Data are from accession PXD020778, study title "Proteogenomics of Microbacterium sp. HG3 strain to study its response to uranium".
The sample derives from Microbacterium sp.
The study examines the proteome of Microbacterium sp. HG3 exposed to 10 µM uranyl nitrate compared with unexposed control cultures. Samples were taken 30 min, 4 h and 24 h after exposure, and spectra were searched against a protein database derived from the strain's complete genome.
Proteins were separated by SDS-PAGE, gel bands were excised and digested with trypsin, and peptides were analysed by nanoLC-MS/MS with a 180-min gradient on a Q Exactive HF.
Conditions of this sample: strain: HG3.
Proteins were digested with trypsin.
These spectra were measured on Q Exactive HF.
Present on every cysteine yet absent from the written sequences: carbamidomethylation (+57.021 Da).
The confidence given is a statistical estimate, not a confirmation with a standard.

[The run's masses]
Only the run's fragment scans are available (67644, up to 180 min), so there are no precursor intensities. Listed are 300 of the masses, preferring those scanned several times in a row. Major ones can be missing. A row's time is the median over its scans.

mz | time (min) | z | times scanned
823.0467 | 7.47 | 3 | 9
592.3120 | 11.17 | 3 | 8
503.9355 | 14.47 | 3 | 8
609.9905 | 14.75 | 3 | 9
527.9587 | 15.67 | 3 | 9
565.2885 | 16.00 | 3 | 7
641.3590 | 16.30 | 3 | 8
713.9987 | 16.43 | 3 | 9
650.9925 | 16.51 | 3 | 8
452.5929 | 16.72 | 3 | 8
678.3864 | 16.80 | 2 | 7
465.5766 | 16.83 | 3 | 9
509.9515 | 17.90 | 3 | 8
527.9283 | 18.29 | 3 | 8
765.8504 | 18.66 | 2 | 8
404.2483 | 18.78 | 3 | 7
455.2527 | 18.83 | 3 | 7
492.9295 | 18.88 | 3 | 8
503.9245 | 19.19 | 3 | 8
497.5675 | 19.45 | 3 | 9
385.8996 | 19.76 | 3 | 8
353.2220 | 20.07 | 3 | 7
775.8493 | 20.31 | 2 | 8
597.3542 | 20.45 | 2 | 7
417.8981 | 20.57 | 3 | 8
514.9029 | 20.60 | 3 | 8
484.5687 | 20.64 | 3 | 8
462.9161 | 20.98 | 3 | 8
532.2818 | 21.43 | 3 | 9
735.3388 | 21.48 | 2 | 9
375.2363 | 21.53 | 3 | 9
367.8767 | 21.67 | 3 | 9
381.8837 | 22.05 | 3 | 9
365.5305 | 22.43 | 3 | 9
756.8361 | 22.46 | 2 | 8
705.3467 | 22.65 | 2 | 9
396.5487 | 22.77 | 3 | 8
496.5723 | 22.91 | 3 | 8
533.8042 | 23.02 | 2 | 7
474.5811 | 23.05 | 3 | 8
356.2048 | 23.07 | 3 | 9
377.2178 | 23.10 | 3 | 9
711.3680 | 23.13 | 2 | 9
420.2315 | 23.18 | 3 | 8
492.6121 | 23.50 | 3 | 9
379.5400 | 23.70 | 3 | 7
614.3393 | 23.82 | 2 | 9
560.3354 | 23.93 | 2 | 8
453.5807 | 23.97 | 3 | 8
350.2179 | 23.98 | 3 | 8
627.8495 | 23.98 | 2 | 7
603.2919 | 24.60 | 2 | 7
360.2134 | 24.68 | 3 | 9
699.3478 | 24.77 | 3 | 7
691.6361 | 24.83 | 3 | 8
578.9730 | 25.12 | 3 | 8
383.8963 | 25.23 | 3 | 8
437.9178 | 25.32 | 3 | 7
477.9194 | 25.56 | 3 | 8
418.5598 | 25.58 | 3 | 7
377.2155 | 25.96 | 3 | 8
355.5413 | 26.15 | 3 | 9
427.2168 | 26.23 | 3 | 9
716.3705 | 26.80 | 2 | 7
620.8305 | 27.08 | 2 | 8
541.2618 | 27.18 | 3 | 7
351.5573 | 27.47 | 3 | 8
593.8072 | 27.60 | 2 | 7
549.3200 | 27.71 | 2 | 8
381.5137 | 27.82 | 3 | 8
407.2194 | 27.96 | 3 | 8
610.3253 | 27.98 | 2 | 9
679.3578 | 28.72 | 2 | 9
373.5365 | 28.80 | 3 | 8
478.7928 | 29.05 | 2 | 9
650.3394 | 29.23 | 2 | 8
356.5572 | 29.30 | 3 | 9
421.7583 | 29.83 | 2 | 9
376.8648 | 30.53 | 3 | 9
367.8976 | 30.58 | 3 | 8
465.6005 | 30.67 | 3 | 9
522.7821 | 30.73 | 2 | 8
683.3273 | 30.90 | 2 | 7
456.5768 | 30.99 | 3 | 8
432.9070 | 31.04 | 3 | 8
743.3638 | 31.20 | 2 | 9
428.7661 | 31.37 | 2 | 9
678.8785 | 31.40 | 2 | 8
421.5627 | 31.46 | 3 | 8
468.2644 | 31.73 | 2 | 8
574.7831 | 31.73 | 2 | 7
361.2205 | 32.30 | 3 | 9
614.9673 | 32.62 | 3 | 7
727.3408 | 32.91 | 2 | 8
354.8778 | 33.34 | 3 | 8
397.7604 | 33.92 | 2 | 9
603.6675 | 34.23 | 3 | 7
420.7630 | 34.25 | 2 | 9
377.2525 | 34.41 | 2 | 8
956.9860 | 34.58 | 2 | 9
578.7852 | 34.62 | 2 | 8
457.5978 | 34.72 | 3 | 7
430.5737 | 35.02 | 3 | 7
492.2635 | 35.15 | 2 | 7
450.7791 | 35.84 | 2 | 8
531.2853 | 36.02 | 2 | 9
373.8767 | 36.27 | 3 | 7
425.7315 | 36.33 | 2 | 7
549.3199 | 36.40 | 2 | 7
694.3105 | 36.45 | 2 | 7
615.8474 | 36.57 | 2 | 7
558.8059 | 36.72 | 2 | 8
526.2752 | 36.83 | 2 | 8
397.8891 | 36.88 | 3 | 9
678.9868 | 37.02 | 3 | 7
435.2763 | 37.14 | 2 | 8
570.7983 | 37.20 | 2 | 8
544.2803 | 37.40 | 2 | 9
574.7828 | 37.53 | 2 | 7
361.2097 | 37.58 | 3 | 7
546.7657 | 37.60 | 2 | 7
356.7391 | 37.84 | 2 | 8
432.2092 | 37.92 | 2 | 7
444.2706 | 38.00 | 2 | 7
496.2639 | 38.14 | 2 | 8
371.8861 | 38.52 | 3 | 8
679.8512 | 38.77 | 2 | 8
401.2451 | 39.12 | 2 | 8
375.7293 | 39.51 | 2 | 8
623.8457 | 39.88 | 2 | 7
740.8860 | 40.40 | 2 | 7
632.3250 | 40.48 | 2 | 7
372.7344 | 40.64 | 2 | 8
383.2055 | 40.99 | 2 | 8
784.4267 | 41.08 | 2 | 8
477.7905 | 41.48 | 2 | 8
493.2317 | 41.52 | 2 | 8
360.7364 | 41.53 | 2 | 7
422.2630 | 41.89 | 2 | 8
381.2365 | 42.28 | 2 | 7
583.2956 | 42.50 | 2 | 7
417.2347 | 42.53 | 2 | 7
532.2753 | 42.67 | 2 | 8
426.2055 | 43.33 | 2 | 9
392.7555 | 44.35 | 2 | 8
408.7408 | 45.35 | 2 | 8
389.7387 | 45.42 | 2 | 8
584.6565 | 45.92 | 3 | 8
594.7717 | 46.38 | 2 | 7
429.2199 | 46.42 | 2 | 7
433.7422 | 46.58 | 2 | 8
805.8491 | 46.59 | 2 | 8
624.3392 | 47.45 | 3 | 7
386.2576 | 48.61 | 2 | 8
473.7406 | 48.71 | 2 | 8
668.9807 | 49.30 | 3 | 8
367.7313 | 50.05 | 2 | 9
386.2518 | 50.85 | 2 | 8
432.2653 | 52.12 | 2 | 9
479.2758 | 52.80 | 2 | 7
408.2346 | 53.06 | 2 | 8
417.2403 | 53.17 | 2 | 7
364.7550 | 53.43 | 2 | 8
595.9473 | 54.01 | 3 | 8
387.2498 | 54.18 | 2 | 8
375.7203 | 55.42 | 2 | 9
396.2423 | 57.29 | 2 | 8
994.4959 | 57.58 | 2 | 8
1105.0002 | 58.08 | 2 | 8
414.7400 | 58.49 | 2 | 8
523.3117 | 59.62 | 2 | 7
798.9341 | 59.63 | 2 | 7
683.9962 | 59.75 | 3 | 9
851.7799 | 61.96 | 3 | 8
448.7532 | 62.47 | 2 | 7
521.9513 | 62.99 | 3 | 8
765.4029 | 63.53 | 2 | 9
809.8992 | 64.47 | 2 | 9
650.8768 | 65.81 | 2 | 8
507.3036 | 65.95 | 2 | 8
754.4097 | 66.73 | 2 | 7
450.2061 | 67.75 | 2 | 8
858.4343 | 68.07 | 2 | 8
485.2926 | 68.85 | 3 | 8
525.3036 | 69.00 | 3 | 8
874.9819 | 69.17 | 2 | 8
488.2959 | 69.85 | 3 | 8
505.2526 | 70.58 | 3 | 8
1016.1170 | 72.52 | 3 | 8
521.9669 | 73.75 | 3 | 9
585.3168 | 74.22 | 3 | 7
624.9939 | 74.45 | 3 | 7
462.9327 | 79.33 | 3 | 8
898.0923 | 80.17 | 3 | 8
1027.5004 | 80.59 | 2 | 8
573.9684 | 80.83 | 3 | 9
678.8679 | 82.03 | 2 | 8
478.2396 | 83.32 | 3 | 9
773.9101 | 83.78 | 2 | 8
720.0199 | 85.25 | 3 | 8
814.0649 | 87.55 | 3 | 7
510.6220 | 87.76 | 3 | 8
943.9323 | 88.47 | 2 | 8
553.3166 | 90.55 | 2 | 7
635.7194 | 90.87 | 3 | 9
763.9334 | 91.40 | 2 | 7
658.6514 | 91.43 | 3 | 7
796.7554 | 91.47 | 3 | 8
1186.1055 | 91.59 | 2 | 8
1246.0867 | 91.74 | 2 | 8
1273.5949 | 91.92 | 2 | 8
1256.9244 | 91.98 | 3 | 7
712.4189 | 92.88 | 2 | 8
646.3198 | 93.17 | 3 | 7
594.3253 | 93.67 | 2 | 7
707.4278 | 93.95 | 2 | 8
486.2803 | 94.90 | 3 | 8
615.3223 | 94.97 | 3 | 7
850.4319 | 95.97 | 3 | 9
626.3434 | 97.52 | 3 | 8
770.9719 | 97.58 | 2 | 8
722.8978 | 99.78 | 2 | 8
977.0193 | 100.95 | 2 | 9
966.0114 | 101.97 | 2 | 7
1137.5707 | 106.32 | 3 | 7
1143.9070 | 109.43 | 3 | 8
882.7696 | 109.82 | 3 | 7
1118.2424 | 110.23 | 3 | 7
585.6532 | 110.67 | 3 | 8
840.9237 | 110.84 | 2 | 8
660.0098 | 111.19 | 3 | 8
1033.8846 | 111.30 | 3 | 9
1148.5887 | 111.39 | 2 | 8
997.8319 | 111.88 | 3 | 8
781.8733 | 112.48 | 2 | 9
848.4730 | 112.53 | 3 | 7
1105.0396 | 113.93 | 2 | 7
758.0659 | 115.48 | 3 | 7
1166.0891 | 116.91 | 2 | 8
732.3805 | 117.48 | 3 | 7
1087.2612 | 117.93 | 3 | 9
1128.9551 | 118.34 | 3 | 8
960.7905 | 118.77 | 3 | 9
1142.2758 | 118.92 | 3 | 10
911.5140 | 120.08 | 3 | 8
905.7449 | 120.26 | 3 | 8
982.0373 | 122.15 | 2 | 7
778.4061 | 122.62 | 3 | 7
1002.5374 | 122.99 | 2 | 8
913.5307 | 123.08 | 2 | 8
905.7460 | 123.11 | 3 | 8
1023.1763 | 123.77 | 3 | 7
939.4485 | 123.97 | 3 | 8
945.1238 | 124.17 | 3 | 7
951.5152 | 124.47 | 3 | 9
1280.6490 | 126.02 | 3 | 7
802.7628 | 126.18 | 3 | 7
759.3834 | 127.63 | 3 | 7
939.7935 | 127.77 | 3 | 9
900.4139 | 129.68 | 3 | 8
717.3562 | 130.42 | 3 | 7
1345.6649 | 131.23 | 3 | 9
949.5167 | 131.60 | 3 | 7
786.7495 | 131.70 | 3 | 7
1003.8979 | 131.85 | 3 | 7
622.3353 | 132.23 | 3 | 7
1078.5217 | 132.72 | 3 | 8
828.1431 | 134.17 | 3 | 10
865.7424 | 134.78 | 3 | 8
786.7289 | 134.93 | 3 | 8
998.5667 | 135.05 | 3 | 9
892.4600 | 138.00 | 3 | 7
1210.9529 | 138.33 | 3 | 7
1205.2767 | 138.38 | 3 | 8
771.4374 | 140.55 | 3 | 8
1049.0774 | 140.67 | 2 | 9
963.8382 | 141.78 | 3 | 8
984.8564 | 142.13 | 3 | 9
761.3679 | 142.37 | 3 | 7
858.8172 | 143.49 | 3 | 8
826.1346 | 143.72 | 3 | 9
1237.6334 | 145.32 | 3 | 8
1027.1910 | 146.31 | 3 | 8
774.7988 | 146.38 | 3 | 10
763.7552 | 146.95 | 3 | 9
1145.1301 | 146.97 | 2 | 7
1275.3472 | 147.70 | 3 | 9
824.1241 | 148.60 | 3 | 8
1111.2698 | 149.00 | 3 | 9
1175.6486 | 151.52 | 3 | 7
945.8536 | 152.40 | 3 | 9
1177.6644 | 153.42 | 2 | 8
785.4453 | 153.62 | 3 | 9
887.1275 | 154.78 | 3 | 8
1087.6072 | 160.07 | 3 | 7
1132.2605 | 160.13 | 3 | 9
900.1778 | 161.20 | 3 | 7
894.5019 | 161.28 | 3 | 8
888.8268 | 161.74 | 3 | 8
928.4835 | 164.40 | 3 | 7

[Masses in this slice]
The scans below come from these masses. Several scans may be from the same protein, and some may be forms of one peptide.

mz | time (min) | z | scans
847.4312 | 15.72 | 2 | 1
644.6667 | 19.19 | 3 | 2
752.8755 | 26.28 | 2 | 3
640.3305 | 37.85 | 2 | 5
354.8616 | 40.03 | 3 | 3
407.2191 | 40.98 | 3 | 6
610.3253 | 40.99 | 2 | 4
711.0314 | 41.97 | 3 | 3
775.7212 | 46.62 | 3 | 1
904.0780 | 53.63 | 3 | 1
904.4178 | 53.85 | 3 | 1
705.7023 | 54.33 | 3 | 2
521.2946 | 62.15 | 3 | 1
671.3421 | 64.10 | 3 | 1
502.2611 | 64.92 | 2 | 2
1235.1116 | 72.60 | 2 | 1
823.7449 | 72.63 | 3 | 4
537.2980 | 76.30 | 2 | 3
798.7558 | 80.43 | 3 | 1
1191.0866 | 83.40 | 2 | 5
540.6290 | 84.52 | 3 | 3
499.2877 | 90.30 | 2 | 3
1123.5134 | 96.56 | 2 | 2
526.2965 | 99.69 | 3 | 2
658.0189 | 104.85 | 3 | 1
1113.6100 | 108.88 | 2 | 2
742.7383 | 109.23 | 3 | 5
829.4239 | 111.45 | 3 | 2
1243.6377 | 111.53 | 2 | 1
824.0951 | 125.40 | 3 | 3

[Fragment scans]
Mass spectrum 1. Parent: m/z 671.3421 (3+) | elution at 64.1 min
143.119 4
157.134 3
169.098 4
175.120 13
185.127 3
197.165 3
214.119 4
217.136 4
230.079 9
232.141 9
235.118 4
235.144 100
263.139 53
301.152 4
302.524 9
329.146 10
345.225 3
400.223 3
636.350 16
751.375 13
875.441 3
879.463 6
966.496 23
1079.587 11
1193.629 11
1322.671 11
Candidates:
  VYVDGGVENLSKDGSFLGR (confidence 0.99)
Protein: Phenylacetic acid degradation bifunctional protein PaaZ (paaZ, A0AAJ6AQF5, Microbacterium maritypicum)
Fragment matches: 235.144 a2, 263.139 b2, 966.496 y9, 636.350 y6, 175.120 y1, 751.375 y7, 1079.587 y10, 1322.671 y12, 1193.629 y11, 329.146 internal-VDGG, 230.079 internal-DGG, 232.141 y2, 879.463 y8, 214.119 internal-GGV, 301.152 internal-KDG, 345.225 y3, 875.441 y17++

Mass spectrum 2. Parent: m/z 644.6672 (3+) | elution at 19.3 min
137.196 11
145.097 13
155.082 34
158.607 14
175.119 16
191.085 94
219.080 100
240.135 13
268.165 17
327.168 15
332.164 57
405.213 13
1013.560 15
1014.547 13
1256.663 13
Candidates:
  M(ox)ALTATATAATHKEITER (confidence 0.90)
Protein: DNA helicase RecQ (recQ, A0AAD3ZY72, Microbacterium maritypicum)
Fragment matches: 219.080 b2, 191.085 a2, 332.164 b3, 155.082 b2-CH4SO, 268.165 b3-CH4SO, 175.119 y1, 1256.663 y11, 405.213 y3

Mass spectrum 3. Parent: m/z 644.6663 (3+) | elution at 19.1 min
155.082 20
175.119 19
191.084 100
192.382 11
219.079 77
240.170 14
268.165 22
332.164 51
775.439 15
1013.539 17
The same precursor as scan 2 and at about the same time. Recurring here: scan 2's b2, b3 and y1.
Candidates:
  M(ox)ALTATATAATHKEITER (confidence 0.90)
Protein: DNA helicase RecQ (recQ, A0AAD3ZY72, Microbacterium maritypicum)
Fragment matches: 191.084 a2, 219.079 b2, 332.164 b3, 268.165 b3-CH4SO, 155.082 b2-CH4SO, 175.119 y1, 1013.539 y8, 775.439 y6

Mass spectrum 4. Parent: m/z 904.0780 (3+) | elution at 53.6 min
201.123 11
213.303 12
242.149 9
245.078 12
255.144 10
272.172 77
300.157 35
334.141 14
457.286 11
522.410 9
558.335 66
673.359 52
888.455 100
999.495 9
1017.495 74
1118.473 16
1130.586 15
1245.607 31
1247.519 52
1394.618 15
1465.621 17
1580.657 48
Candidates:
  IADEMESRADEFADLESQDTGKPR (confidence 0.90)
Fragment matches: 888.455 y8, 272.172 y2, 1017.495 y9, 558.335 y5, 673.359 y6, 1247.519 b11, 1580.657 b14, 300.157 b3, 1245.607 y11, 1465.621 b13, 1118.473 b10, 1130.586 y10, 334.141 internal-FAD, 245.078 internal-DE, 457.286 y4, 255.144 y2-NH3, 999.495 y9-H2O

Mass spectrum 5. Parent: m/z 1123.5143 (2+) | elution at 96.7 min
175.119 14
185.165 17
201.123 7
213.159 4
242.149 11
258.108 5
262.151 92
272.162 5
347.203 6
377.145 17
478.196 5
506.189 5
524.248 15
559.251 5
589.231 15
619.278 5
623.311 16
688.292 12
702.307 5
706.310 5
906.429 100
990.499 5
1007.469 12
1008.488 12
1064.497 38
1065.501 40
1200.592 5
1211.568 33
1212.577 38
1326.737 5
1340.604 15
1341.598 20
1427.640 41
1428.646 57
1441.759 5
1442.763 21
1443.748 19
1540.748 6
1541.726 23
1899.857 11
Candidates:
  VTFGGDELSEFGTPGEVFDSR (confidence 0.99)
Protein: Siderophore-interacting protein (PWF71_01910, A0AAJ5VC26, Microbacterium maritypicum)
Fragment matches: 906.429 b9, 262.151 y2, 1428.646 y13 isotope, 1427.640 y13, 1065.501 y10 isotope, 1064.497 y10, 1212.577 y11 isotope, 1211.568 y11, 1341.598 b13 isotope, 377.145 internal-FGGD, 623.311 y5, 1340.604 b13, 524.248 y4, 175.119 y1, 688.292 b7-H2O, 1007.469 y9, 201.123 b2, 1540.748 y14, 559.251 b6-H2O, 706.310 b7

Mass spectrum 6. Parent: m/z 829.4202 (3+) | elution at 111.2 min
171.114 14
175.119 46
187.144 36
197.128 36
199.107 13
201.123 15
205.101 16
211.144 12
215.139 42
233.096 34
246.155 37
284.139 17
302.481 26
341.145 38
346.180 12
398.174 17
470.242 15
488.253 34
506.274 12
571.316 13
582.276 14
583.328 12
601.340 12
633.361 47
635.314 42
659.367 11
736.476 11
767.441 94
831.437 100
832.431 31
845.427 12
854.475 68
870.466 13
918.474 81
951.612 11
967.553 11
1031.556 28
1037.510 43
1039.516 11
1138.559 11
Candidates:
  TMLAALGLDTPGADGALSPVEALM(ox)R (confidence 0.90)
Fragment matches: 831.437 y7, 767.441 y7-CH4SO, 918.474 y8, 854.475 y8-CH4SO, 175.119 y1, 635.314 y5, 341.145 internal-PGAD, 488.253 b5, 233.096 b2, 1031.556 y9, 205.101 a2, 470.242 b5-H2O, 571.316 y5-CH4SO, 346.180 b3, 583.328 b6-H2O, 601.340 b6, 506.274 y4, 967.553 y9-CH4SO

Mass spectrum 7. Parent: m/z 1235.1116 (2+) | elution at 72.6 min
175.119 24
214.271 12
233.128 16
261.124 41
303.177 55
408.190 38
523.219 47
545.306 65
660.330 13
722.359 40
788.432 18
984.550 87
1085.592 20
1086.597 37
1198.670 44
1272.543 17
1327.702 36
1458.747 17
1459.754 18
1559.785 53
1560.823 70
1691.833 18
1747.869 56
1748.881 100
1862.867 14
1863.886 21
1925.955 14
Candidates:
  KAPYFDGMTMELTPVKDIEGAR (confidence 0.99)
Fragment matches: 1748.881 y16 isotope, 984.550 y9, 545.306 y5, 1747.869 y16, 303.177 y3, 1559.785 y14, 523.219 internal-PYFD, 1198.670 y11, 261.124 internal-PY, 722.359 b6, 408.190 internal-PYF, 1327.702 y12, 175.119 y1, 1863.886 y17 isotope, 1085.592 y10, 1459.754 y13 isotope, 788.432 y7, 1458.747 y13, 233.128 internal-PY-CO, 1862.867 y17, 660.330 y6

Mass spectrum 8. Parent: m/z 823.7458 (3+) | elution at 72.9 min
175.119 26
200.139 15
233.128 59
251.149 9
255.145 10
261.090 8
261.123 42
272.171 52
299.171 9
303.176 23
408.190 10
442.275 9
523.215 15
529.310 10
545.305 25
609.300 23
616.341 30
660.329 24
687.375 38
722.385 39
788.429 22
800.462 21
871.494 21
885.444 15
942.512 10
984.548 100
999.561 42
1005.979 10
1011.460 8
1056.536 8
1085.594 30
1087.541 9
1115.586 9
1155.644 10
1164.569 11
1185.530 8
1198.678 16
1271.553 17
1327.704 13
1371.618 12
Same neutral mass as scan 7, at another charge and at about the same time. Recurring here: that scan's y1, y3, y5, y6, y7, y9, y10 and y11.
Candidates:
  KAPYFDGMTMELTPVKDIEGAR (confidence 0.99)
Fragment matches: 984.548 y9, 1085.594 y10, 175.119 y1, 545.305 y5, 660.329 y6, 303.176 y3, 788.429 y7, 1271.553 b11, 1198.678 y11, 523.215 internal-PYFD, 200.139 b2, 408.190 internal-PYF, 1011.460 b9
Further peaks fit a co-eluting peptide: HIDTAAIYGNEEGVGAAIASSGIPR (3+, m/z 823.75): 251.149 b2, 272.171 y2, 442.275 y4, 529.310 y5, 609.300 b6, 616.341 y6, 687.375 y7, 722.385 b7, 800.462 y8, 871.494 y9, 885.444 b8, 999.561 y11, 1155.644 y13, 1371.618 b13

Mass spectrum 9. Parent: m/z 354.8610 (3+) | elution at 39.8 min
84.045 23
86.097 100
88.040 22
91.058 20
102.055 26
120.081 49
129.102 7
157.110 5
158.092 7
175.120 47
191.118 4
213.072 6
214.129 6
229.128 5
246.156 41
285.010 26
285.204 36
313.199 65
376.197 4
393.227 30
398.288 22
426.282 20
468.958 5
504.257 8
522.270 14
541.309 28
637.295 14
Candidates:
  RGVLDEFAR (confidence 0.99)
Fragment matches: 86.097 Imm-L/I, 313.199 b3, 120.081 Imm-F, 175.120 y1, 246.156 y2, 285.204 a3, 393.227 y3, 541.309 b5, 102.055 Imm-E, 84.045 Imm-E-H2O, 398.288 a4, 88.040 Imm-D, 426.282 b4, 637.295 y5, 522.270 y4, 504.257 y4-H2O, 158.092 y1-NH3, 214.129 b2, 229.128 y2-NH3, 157.110 y1-H2O, 376.197 y3-NH3

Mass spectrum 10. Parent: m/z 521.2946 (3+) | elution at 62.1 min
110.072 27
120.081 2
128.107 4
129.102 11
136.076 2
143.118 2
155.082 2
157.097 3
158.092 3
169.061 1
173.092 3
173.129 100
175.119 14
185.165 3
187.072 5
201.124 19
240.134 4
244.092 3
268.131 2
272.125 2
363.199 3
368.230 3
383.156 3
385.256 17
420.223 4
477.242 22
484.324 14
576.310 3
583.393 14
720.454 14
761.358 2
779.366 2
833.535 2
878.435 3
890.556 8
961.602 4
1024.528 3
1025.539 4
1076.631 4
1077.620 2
Candidates:
  SLEGVDAGLHVVPLR (confidence 0.99)
Fragment matches: 173.129 a2, 110.072 Imm-H, 201.124 b2, 385.256 y3, 720.454 y6, 175.119 y1, 484.324 y4, 583.393 y5, 129.102 internal-GV-CO, 890.556 y8, 187.072 internal-EG, 1076.631 y10, 961.602 y9, 157.097 internal-GV, 158.092 y1-NH3, 368.230 y3-NH3, 244.092 internal-DAG, 272.125 internal-GVD, 833.535 y7, 169.061 internal-EG-H2O

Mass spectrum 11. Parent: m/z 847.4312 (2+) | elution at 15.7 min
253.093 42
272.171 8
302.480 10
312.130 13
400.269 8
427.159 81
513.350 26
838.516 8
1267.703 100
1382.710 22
Candidates:
  SSHDPSSSAPIDIKPR (confidence 0.90)
Fragment matches: 1267.703 y12, 427.159 b4, 253.093 internal-HD, 513.350 y4, 1382.710 y13, 312.130 b3, 272.171 y2, 400.269 y3, 838.516 y7

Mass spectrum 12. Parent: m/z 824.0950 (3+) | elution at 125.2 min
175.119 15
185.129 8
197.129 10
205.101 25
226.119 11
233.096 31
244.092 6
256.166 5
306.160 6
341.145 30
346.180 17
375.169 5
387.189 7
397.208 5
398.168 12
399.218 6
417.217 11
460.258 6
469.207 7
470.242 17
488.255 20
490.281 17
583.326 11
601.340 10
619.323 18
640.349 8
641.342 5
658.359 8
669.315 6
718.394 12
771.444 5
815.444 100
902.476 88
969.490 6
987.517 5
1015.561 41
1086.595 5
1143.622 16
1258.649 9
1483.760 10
Relative to scan 6, the neutral mass is about 15.98 Da lighter. Shared peaks include that scan's b2, b3, b5, b6 and y1. Moved by the same mass: scan 6's y5 to 619.323, y7 to 815.444, y9 to 1015.561.
Candidates:
  TMLAALGLDTPGADGALSPVEALMR (confidence 0.99)
Fragment matches: 815.444 y7, 902.476 y8, 1015.561 y9, 233.096 b2, 341.145 internal-PGAD, 205.101 a2, 488.255 b5, 619.323 y5, 490.281 y4, 470.242 b5-H2O, 346.180 b3, 1143.622 y11, 175.119 y1, 398.168 internal-PGADG, 718.394 y6, 226.119 internal-PGA, 417.217 b4, 583.326 b6-H2O, 601.340 b6, 197.129 internal-PV, 1483.760 y15, 1258.649 y12, 640.349 b7-H2O, 658.359 b7, 185.129 internal-LA, 387.189 internal-GLDT, 469.207 internal-PGADGA, 306.160 y2, 244.092 internal-GAD, 460.258 a5, 399.218 y7-H2O++, 1086.595 y10, 987.517 b10, 771.444 b8, 397.208 internal-PVEA, 256.166 internal-LAA

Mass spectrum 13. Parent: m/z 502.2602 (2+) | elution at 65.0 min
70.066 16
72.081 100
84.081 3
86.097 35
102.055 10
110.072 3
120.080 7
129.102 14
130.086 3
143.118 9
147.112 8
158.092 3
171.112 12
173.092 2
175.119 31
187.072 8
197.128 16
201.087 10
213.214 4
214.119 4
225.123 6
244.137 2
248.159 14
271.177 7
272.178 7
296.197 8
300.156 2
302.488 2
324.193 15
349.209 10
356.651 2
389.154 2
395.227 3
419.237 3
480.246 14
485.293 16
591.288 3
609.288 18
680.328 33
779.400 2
Candidates:
  (pyro)-QLVAEMTTK (confidence 0.99)
Protein: Phenylacetic acid degradation bifunctional protein PaaZ (paaZ, A0AAJ6AQF5, Microbacterium maritypicum)
Fragment matches: 72.081 Imm-V, 86.097 Imm-L/I, 680.328 y6, 609.288 y5, 197.128 a2, 324.193 b3, 248.159 y2, 480.246 y4, 129.102 y1-H2O, 171.112 internal-VA, 349.209 y3, 201.087 internal-AE, 102.055 Imm-E, 143.118 internal-VA-CO, 147.112 y1, 296.197 a3, 225.123 b2, 395.227 b4, 84.081 Imm-K-NH3, 591.288 y5-H2O, 130.086 y1-NH3, 300.156 internal-VAE, 173.092 internal-AE-CO, 779.400 y7

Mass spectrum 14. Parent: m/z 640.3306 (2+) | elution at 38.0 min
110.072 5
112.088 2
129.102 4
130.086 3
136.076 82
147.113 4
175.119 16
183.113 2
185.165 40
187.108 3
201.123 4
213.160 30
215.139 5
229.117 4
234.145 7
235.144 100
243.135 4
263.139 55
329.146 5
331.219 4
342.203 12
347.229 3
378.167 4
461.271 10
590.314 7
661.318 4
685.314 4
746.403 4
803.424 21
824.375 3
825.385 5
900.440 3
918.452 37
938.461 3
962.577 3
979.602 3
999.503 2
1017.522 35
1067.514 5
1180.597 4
Against scan 1, the neutral mass is about 732.36 Da lighter. Recurring here: scan 1's b2. Moved by the same mass: scan 1's y9 to 234.145 (y2 here), y10 to 347.229 (y3 here), y11 to 461.271 (y4 here), y12 to 590.314 (y5 here).
Candidates:
  VYVDGGVENLSK (confidence 0.99)
Protein: Phenylacetic acid degradation bifunctional protein PaaZ (paaZ, A0AAJ6AQF5, Microbacterium maritypicum)
Fragment matches: 235.144 a2, 136.076 Imm-Y, 263.139 b2, 918.452 y9, 1017.522 y10, 803.424 y8, 461.271 y4, 590.314 y5, 234.145 y2, 329.146 internal-VDGG, 129.102 y1-H2O, 746.403 y7, 201.123 internal-LS, 378.167 internal-YVD, 147.113 y1, 229.117 internal-VE, 347.229 y3, 900.440 y9-H2O, 130.086 y1-NH3, 999.503 y10-H2O, 183.113 internal-LS-H2O

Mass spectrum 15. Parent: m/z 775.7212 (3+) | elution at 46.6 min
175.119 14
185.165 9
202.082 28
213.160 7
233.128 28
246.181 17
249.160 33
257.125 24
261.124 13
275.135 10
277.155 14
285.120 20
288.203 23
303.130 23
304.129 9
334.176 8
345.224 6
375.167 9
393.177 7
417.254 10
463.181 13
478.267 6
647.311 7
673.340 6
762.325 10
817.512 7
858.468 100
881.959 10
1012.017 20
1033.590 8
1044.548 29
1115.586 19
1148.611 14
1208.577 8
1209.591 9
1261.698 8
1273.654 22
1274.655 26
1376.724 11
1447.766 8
Candidates:
  SGGTPYSDLADIDTDKSKVEVK (confidence 0.90)
Fragment matches: 202.082 b3, 303.130 b4, 285.120 b4-H2O, 1012.017 y18++, 246.181 y2, 1148.611 y10, 463.181 internal-PYSD, 1376.724 y12, 275.135 a4, 881.959 y16++, 1261.698 y11, 1447.766 y13, 1033.590 y9, 817.512 y7

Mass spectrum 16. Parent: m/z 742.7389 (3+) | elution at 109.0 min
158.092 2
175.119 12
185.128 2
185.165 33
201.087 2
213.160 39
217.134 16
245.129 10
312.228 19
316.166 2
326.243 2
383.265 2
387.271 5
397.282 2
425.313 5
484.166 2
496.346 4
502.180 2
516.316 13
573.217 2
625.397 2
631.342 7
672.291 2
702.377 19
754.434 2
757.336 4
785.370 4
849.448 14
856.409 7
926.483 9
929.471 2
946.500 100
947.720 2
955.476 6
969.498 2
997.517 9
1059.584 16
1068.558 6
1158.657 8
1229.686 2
Candidates:
  VIVIAEEGDAAVLPFADEVIR (confidence 0.99)
Fragment matches: 946.500 y8, 213.160 b2, 185.165 a2, 312.228 b3, 702.377 y6, 217.134 internal-PF-CO, 1059.584 y9, 849.448 y7, 516.316 y4, 175.119 y1, 245.129 internal-PF, 926.483 b9, 997.517 b10, 1158.657 y10, 631.342 y5, 1068.558 b11, 425.313 b4, 387.271 y3, 496.346 b5, 316.166 internal-PFA, 201.087 internal-AE, 1229.686 y11, 625.397 b6, 929.471 y8-NH3, 754.434 b7, 397.282 internal-IVIA, 185.128 internal-IA, 326.243 internal-IVI, 158.092 y1-NH3

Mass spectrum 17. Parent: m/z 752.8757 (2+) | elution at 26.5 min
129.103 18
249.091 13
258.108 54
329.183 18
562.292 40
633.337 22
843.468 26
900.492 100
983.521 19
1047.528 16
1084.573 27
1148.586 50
Candidates:
  AEGVTM(ox)GPLASTAQR (confidence 0.99)
Protein: Phenylacetic acid degradation bifunctional protein PaaZ (paaZ, A0AAJ6AQF5, Microbacterium maritypicum)
Fragment matches: 900.492 y9, 258.108 b3, 1148.586 y11, 562.292 y5, 1084.573 y11-CH4SO, 843.468 y8, 633.337 y6, 1047.528 y10, 249.091 internal-TM(ox)

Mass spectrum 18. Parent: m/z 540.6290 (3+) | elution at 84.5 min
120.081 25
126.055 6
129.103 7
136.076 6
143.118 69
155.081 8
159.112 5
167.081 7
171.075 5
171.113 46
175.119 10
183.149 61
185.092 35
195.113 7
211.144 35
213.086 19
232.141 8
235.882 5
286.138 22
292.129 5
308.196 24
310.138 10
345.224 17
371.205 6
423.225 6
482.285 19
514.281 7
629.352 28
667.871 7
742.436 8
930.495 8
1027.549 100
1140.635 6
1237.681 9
Candidates:
  VADPPLPGMIFHLGR (confidence 0.99)
Fragment matches: 1027.549 y9, 143.118 a2, 183.149 internal-PL-CO, 171.113 b2, 185.092 internal-DP-CO, 211.144 internal-PL, 629.352 y5, 120.081 Imm-F, 308.196 internal-PPL, 286.138 b3, 482.285 y4, 213.086 internal-DP, 345.224 y3, 175.119 y1, 310.138 internal-DPP, 1237.681 y11, 930.495 y8, 742.436 y6, 232.141 y2, 155.081 internal-PG, 667.871 y12++, 195.113 internal-PP, 514.281 y9++, 423.225 internal-DPPL, 1140.635 y10

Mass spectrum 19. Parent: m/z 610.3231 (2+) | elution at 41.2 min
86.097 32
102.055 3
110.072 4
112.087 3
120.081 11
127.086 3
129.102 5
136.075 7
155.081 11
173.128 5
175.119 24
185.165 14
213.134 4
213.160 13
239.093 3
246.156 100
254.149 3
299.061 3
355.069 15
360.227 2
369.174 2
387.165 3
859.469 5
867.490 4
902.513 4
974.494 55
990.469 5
Candidates:
  VLFLDRDDAR (confidence 0.99)
Protein: Phenylacetic acid degradation bifunctional protein PaaZ (paaZ, A0AAJ6AQF5, Microbacterium maritypicum)
Fragment matches: 246.156 y2, 974.494 b8, 86.097 Imm-L/I, 175.119 y1, 185.165 a2, 213.160 b2, 120.081 Imm-F, 859.469 b7, 990.469 y8-NH3, 387.165 internal-DRD, 112.087 Imm-R-NH3, 360.227 b3

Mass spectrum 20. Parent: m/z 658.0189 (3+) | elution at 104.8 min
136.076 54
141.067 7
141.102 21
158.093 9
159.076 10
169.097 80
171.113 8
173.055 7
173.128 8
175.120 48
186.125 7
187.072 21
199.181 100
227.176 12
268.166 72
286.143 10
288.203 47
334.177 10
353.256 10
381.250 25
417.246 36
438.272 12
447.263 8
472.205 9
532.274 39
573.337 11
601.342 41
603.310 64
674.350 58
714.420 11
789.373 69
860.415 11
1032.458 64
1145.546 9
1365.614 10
Candidates:
  LIPAVLGYLGDADAADEIR (confidence 0.99)
Protein: Siderophore-interacting protein (PWF71_01910, A0AAJ5VC26, Microbacterium maritypicum)
Fragment matches: 199.181 a2, 169.097 internal-PA, 268.166 internal-PAV, 789.373 y7, 1032.458 y10, 603.310 y5, 674.350 y6, 136.076 Imm-Y, 175.120 y1, 288.203 y2, 532.274 y4, 417.246 y3, 381.250 internal-IPAV, 141.102 internal-PA-CO, 187.072 internal-DA, 438.272 internal-PAVLG, 227.176 b2, 860.415 y8, 159.076 internal-DA-CO, 334.177 internal-LGY, 286.143 internal-LGD, 1145.546 y11, 158.093 y1-NH3, 447.263 internal-LGYL, 171.113 internal-AV, 173.055 internal-GD

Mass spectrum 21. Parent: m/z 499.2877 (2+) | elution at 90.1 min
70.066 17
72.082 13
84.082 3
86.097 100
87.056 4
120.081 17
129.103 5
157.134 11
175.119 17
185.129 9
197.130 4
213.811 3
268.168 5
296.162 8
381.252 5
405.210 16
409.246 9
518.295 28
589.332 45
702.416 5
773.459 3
Candidates:
  (pyro)-QLALALTER (confidence 0.99)
Protein: Phenylacetic acid degradation bifunctional protein PaaZ (paaZ, A0AAJ6AQF5, Microbacterium maritypicum)
Fragment matches: 86.097 Imm-L/I, 589.332 y5, 518.295 y4, 175.119 y1, 405.210 y3, 157.134 internal-LA-CO, 409.246 b4, 185.129 internal-LA, 296.162 b3, 381.252 a4, 702.416 y6, 268.168 a3, 197.130 a2, 773.459 y7

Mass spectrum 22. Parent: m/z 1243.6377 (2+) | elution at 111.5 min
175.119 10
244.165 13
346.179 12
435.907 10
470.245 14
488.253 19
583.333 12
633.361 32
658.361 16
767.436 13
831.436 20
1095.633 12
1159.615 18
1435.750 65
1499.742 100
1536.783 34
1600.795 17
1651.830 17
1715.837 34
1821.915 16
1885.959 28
Same neutral mass as scan 6, at another charge and at about the same time. Shared peaks include scan 6's b3, b5, y1 and y7.
Candidates:
  TMLAALGLDTPGADGALSPVEALM(ox)R (confidence 0.90)
Fragment matches: 1499.742 y15, 1435.750 y15-CH4SO, 1715.837 y17, 1885.959 y19, 831.436 y7, 488.253 b5, 1159.615 y11, 1651.830 y17-CH4SO, 1600.795 y16, 658.361 b7, 470.245 b5-H2O, 767.436 y7-CH4SO, 346.179 b3, 583.333 b6-H2O, 175.119 y1

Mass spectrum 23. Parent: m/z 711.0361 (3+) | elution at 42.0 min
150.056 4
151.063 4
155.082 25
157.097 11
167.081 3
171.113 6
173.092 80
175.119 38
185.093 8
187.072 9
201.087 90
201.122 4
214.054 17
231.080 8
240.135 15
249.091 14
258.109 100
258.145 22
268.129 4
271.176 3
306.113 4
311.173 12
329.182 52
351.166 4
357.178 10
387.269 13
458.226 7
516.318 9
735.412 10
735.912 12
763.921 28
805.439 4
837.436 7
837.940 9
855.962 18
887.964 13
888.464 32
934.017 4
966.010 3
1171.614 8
Candidates:
  AEGVTM(ox)GPLASTAQREEVLR (confidence 0.90)
Protein: Phenylacetic acid degradation bifunctional protein PaaZ (paaZ, A0AAJ6AQF5, Microbacterium maritypicum)
Fragment matches: 258.109 b3, 201.087 b2, 173.092 a2, 329.182 a4, 175.119 y1, 763.921 y14++, 155.082 internal-GP, 258.145 internal-GVT, 855.962 y16-CH4SO++, 240.135 internal-GVT-H2O, 249.091 internal-TM(ox), 387.269 y3, 887.964 y16++, 735.912 y13++ isotope, 157.097 internal-GV, 735.412 y13++, 357.178 b4, 187.072 internal-EG, 516.318 y4, 837.940 y15++ isotope, 1171.614 y10-NH3, 231.080 internal-TM(ox)-H2O, 458.226 b5, 837.436 y15++, 306.113 internal-TM(ox)G, 201.122 internal-VT, 805.439 y15-CH4SO++, 271.176 y2-NH3, 966.010 y18++

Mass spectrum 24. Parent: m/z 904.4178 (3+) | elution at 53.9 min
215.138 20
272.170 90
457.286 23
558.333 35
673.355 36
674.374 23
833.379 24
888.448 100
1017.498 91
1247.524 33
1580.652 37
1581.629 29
Candidates:
  IADEMESRADEFADLESQDTGKPR at M+1 (confidence 0.90)
Fragment matches: 888.448 y8, 1017.498 y9, 272.170 y2, 1580.652 b14, 673.355 y6, 558.333 y5, 1247.524 b11, 457.286 y4

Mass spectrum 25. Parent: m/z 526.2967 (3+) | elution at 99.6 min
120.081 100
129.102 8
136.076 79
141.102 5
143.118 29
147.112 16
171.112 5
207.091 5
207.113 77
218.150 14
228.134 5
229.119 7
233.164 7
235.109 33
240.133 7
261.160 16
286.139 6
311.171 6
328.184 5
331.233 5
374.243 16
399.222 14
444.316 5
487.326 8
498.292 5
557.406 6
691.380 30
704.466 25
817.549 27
Candidates:
  AVDLVQLFPAAAYAK (confidence 0.99)
Protein: NYN domain-containing protein (NMQ05_12835, A0ACD4B345, Microbacterium maritypicum)
Fragment matches: 120.081 Imm-F, 136.076 Imm-Y, 691.380 y7, 143.118 a2, 261.160 internal-LF, 147.112 y1, 399.222 b4, 218.150 y2, 129.102 y1-H2O, 240.133 internal-PAA, 229.119 internal-DL, 233.164 internal-LF-CO, 286.139 b3, 311.171 internal-PAAA, 171.112 b2, 498.292 b5, 328.184 internal-VDL, 228.134 internal-VQ
Further peaks fit a co-eluting peptide: AYLFLLLAK (2+, m/z 526.33): 235.109 b2, 331.233 y3, 444.316 y4, 704.466 y6, 817.549 y7

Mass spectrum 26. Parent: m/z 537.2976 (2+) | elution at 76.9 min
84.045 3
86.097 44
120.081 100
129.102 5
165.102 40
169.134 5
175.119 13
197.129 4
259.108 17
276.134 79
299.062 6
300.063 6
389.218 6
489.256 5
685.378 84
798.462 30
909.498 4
Candidates:
  FQLPVAGWR (confidence 0.99)
Fragment matches: 120.081 Imm-F, 685.378 y6, 276.134 b2, 86.097 Imm-L/I, 798.462 y7, 259.108 b2-NH3, 175.119 y1, 389.218 b3, 169.134 internal-PV-CO, 489.256 y4, 197.129 internal-PV, 909.498 y8-NH3, 84.045 Imm-Q-NH3

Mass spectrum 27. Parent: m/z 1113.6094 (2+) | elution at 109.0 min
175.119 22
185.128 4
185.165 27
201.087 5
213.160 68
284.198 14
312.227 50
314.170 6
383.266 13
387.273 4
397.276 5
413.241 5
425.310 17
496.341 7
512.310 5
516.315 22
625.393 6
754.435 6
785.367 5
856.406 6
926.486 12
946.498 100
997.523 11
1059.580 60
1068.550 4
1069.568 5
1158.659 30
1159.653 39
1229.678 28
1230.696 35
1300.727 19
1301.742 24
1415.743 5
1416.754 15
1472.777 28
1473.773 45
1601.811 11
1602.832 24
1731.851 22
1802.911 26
Same neutral mass as scan 16, in a different charge state and at about the same time. Recurring here: scan 16's b11, y1, y3, y4, y8, y9, y10 and y11.
Candidates:
  VIVIAEEGDAAVLPFADEVIR (confidence 0.99)
Fragment matches: 946.498 y8, 213.160 b2, 1059.580 y9, 312.227 b3, 1473.773 y14 isotope, 1159.653 y10 isotope, 1158.659 y10, 1472.777 y14, 1229.678 y11, 185.165 a2, 516.315 y4, 175.119 y1, 1300.727 y12, 425.310 b4, 284.198 internal-VIA, 926.486 b9, 1601.811 y15, 997.523 b10, 496.341 b5, 314.170 internal-IAE, 754.435 b7, 625.393 b6, 201.087 internal-AE, 1415.743 y13, 413.241 internal-VIAE, 1068.550 b11, 387.273 y3, 185.128 internal-IA

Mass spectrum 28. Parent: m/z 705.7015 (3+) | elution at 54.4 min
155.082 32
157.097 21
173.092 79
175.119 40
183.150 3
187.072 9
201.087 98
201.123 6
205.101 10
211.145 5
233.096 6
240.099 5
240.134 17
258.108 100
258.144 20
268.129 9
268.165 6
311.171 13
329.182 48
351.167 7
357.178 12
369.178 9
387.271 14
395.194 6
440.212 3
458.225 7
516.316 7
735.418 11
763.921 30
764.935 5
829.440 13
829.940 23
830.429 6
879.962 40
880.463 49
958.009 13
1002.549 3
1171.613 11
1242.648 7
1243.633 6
Compared with scan 23, this peptide measures about 16.00 Da lighter. The peaks in common include that scan's b2, b3, b4, b5, y1, y3, y4 and y14++. Shifted by that mass, divided by the ion's charge: that scan's y15++ to 829.440, y16++ to 879.962, y18++ to 958.009.
Candidates:
  AEGVTMGPLASTAQREEVLR (confidence 0.90)
Protein: Phenylacetic acid degradation bifunctional protein PaaZ (paaZ, A0AAJ6AQF5, Microbacterium maritypicum)
Fragment matches: 258.108 b3, 201.087 b2, 173.092 a2, 880.463 y16++ isotope, 329.182 a4, 879.962 y16++, 175.119 y1, 155.082 internal-GP, 763.921 y14++, 829.940 y15++ isotope, 157.097 internal-GV, 258.144 internal-GVT, 240.134 internal-GVT-H2O, 387.271 y3, 958.009 y18++, 829.440 y15++, 357.178 b4, 1171.613 y10-NH3, 205.101 internal-TM-CO, 187.072 internal-EG, 516.316 y4, 1242.648 y11-NH3, 458.225 b5, 201.123 internal-VT, 268.165 internal-GPL, 233.096 internal-TM, 240.099 b3-H2O, 211.145 internal-PL, 183.150 internal-PL-CO, 440.212 b5-H2O

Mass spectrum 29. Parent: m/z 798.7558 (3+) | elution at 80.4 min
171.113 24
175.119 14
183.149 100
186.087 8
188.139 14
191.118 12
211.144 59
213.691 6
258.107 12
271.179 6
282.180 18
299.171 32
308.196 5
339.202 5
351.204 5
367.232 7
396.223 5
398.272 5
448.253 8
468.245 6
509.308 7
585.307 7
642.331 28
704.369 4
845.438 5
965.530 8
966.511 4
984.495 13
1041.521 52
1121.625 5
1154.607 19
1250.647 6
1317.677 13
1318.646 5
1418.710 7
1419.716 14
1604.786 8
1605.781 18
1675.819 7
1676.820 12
Candidates:
  LGQPLPIAGETYLGWGVGHSSVR (confidence 0.99)
Fragment matches: 183.149 internal-PL-CO, 211.144 internal-PL, 1041.521 y10, 299.171 b3, 642.331 y6, 171.113 b2, 1154.607 y11, 282.180 internal-PIA, 175.119 y1, 1317.677 y12, 984.495 y9, 1676.820 y16 isotope, 258.107 internal-AGE, 1604.786 y15, 186.087 internal-GQ, 448.253 y4, 1675.819 y16, 1418.710 y13, 509.308 b5, 585.307 y5, 468.245 internal-PIAGE, 271.179 a3, 308.196 internal-PLP, 339.202 internal-QPL, 396.223 b4

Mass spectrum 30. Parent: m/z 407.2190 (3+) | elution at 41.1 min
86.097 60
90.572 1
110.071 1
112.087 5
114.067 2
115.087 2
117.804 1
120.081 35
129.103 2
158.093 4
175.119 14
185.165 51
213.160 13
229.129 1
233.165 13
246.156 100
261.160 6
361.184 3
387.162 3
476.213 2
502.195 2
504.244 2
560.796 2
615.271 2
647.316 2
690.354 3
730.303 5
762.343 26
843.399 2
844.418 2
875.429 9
Same neutral mass as scan 19, in a different charge state and at about the same time. Shared peaks include scan 19's b2, y1 and y2.
Candidates:
  VLFLDRDDAR (confidence 0.99)
Protein: Phenylacetic acid degradation bifunctional protein PaaZ (paaZ, A0AAJ6AQF5, Microbacterium maritypicum)
Fragment matches: 246.156 y2, 86.097 Imm-L/I, 185.165 a2, 120.081 Imm-F, 175.119 y1, 233.165 internal-LF-CO, 213.160 b2, 261.160 internal-LF, 730.303 y6-NH3, 112.087 Imm-R-NH3, 158.093 y1-NH3, 387.162 internal-DRD, 361.184 y3, 843.399 y7-NH3, 504.244 y8++, 560.796 y9++, 476.213 y4, 229.129 y2-NH3

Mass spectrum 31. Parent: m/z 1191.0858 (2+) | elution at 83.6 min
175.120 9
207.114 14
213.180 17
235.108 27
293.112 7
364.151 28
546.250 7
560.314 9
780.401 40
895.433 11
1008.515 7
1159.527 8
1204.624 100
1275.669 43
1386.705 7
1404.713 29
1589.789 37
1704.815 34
Candidates:
  AYELSLDGQEAPVIDGYTGVQR (confidence 0.99)
Fragment matches: 1204.624 y11, 1275.669 y12, 780.401 y7, 1589.789 y15, 1704.815 y16, 1404.713 y13, 364.151 b3, 235.108 b2, 207.114 a2, 895.433 y8, 175.120 y1, 560.314 y5, 1159.527 b11-H2O, 1008.515 y9, 546.250 b5-H2O, 1386.705 y13-H2O, 293.112 internal-YE

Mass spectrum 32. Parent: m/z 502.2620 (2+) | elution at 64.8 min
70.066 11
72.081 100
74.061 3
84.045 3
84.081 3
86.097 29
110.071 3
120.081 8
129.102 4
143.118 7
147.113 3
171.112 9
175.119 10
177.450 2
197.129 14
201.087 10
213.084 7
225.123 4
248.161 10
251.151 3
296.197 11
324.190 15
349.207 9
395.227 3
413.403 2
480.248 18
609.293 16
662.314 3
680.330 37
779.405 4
The same precursor as scan 13 and at about the same time. Recurring here: that scan's b4, y1, y2, y3, y4, y5, y6 and y7.
Candidates:
  (pyro)-QLVAEMTTK (confidence 0.99)
Protein: Phenylacetic acid degradation bifunctional protein PaaZ (paaZ, A0AAJ6AQF5, Microbacterium maritypicum)
Fragment matches: 72.081 Imm-V, 680.330 y6, 86.097 Imm-L/I, 480.248 y4, 609.293 y5, 324.190 b3, 197.129 a2, 296.197 a3, 248.161 y2, 201.087 internal-AE, 349.207 y3, 171.112 internal-VA, 143.118 internal-VA-CO, 129.102 y1-H2O, 779.405 y7, 225.123 b2, 147.113 y1, 662.314 y6-H2O, 395.227 b4, 84.081 Imm-K-NH3, 84.045 a1, 74.061 Imm-T

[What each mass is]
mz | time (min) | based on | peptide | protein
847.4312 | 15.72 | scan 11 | SSHDPSSSAPIDIKPR | -
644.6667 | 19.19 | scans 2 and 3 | M(ox)ALTATATAATHKEITER | recQ
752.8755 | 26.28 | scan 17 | AEGVTM(ox)GPLASTAQR | paaZ
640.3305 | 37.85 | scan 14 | VYVDGGVENLSK | paaZ
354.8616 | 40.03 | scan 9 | RGVLDEFAR | -
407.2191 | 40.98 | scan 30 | VLFLDRDDAR | paaZ
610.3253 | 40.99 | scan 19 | VLFLDRDDAR | paaZ
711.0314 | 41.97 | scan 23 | AEGVTM(ox)GPLASTAQREEVLR | paaZ
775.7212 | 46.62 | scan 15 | SGGTPYSDLADIDTDKSKVEVK | -
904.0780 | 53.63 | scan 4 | IADEMESRADEFADLESQDTGKPR | -
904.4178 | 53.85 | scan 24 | IADEMESRADEFADLESQDTGKPR at M+1 | -
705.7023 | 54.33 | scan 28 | AEGVTMGPLASTAQREEVLR | paaZ
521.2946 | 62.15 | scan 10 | SLEGVDAGLHVVPLR | -
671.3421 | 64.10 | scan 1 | VYVDGGVENLSKDGSFLGR | paaZ
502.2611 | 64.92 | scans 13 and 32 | (pyro)-QLVAEMTTK | paaZ
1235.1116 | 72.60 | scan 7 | KAPYFDGMTMELTPVKDIEGAR | -
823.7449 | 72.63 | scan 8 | KAPYFDGMTMELTPVKDIEGAR | -
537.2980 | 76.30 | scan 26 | FQLPVAGWR | -
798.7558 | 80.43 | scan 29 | LGQPLPIAGETYLGWGVGHSSVR | -
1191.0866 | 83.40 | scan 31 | AYELSLDGQEAPVIDGYTGVQR | -
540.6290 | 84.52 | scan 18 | VADPPLPGMIFHLGR | -
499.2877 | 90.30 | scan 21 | (pyro)-QLALALTER | paaZ
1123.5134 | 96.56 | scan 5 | VTFGGDELSEFGTPGEVFDSR | Siderophore-interacting protein (A0AAJ5VC26)
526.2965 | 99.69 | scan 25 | AVDLVQLFPAAAYAK | NYN domain-containing protein (A0ACD4B345)
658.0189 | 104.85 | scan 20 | LIPAVLGYLGDADAADEIR | Siderophore-interacting protein (A0AAJ5VC26)
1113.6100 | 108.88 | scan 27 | VIVIAEEGDAAVLPFADEVIR | -
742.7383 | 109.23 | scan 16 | VIVIAEEGDAAVLPFADEVIR | -
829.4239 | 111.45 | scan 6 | TMLAALGLDTPGADGALSPVEALM(ox)R | -
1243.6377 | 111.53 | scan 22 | TMLAALGLDTPGADGALSPVEALM(ox)R | -
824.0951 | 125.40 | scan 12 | TMLAALGLDTPGADGALSPVEALMR | -

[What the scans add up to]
- Scans 1, 13, 14, 17, 19, 21, 23, 28, 30 and 32: 7 peptides of Phenylacetic acid degradation bifunctional protein PaaZ (paaZ, A0AAJ6AQF5, Microbacterium maritypicum). These scans cover residues 73-81, 126-144, 285-293, 333-352 and 463-472 of its 693 residues.
- Scans 5 and 20: 2 peptides of Siderophore-interacting protein (PWF71_01910, A0AAJ5VC26, Microbacterium maritypicum). These scans cover residues 33-53 and 227-245 of its 320 residues.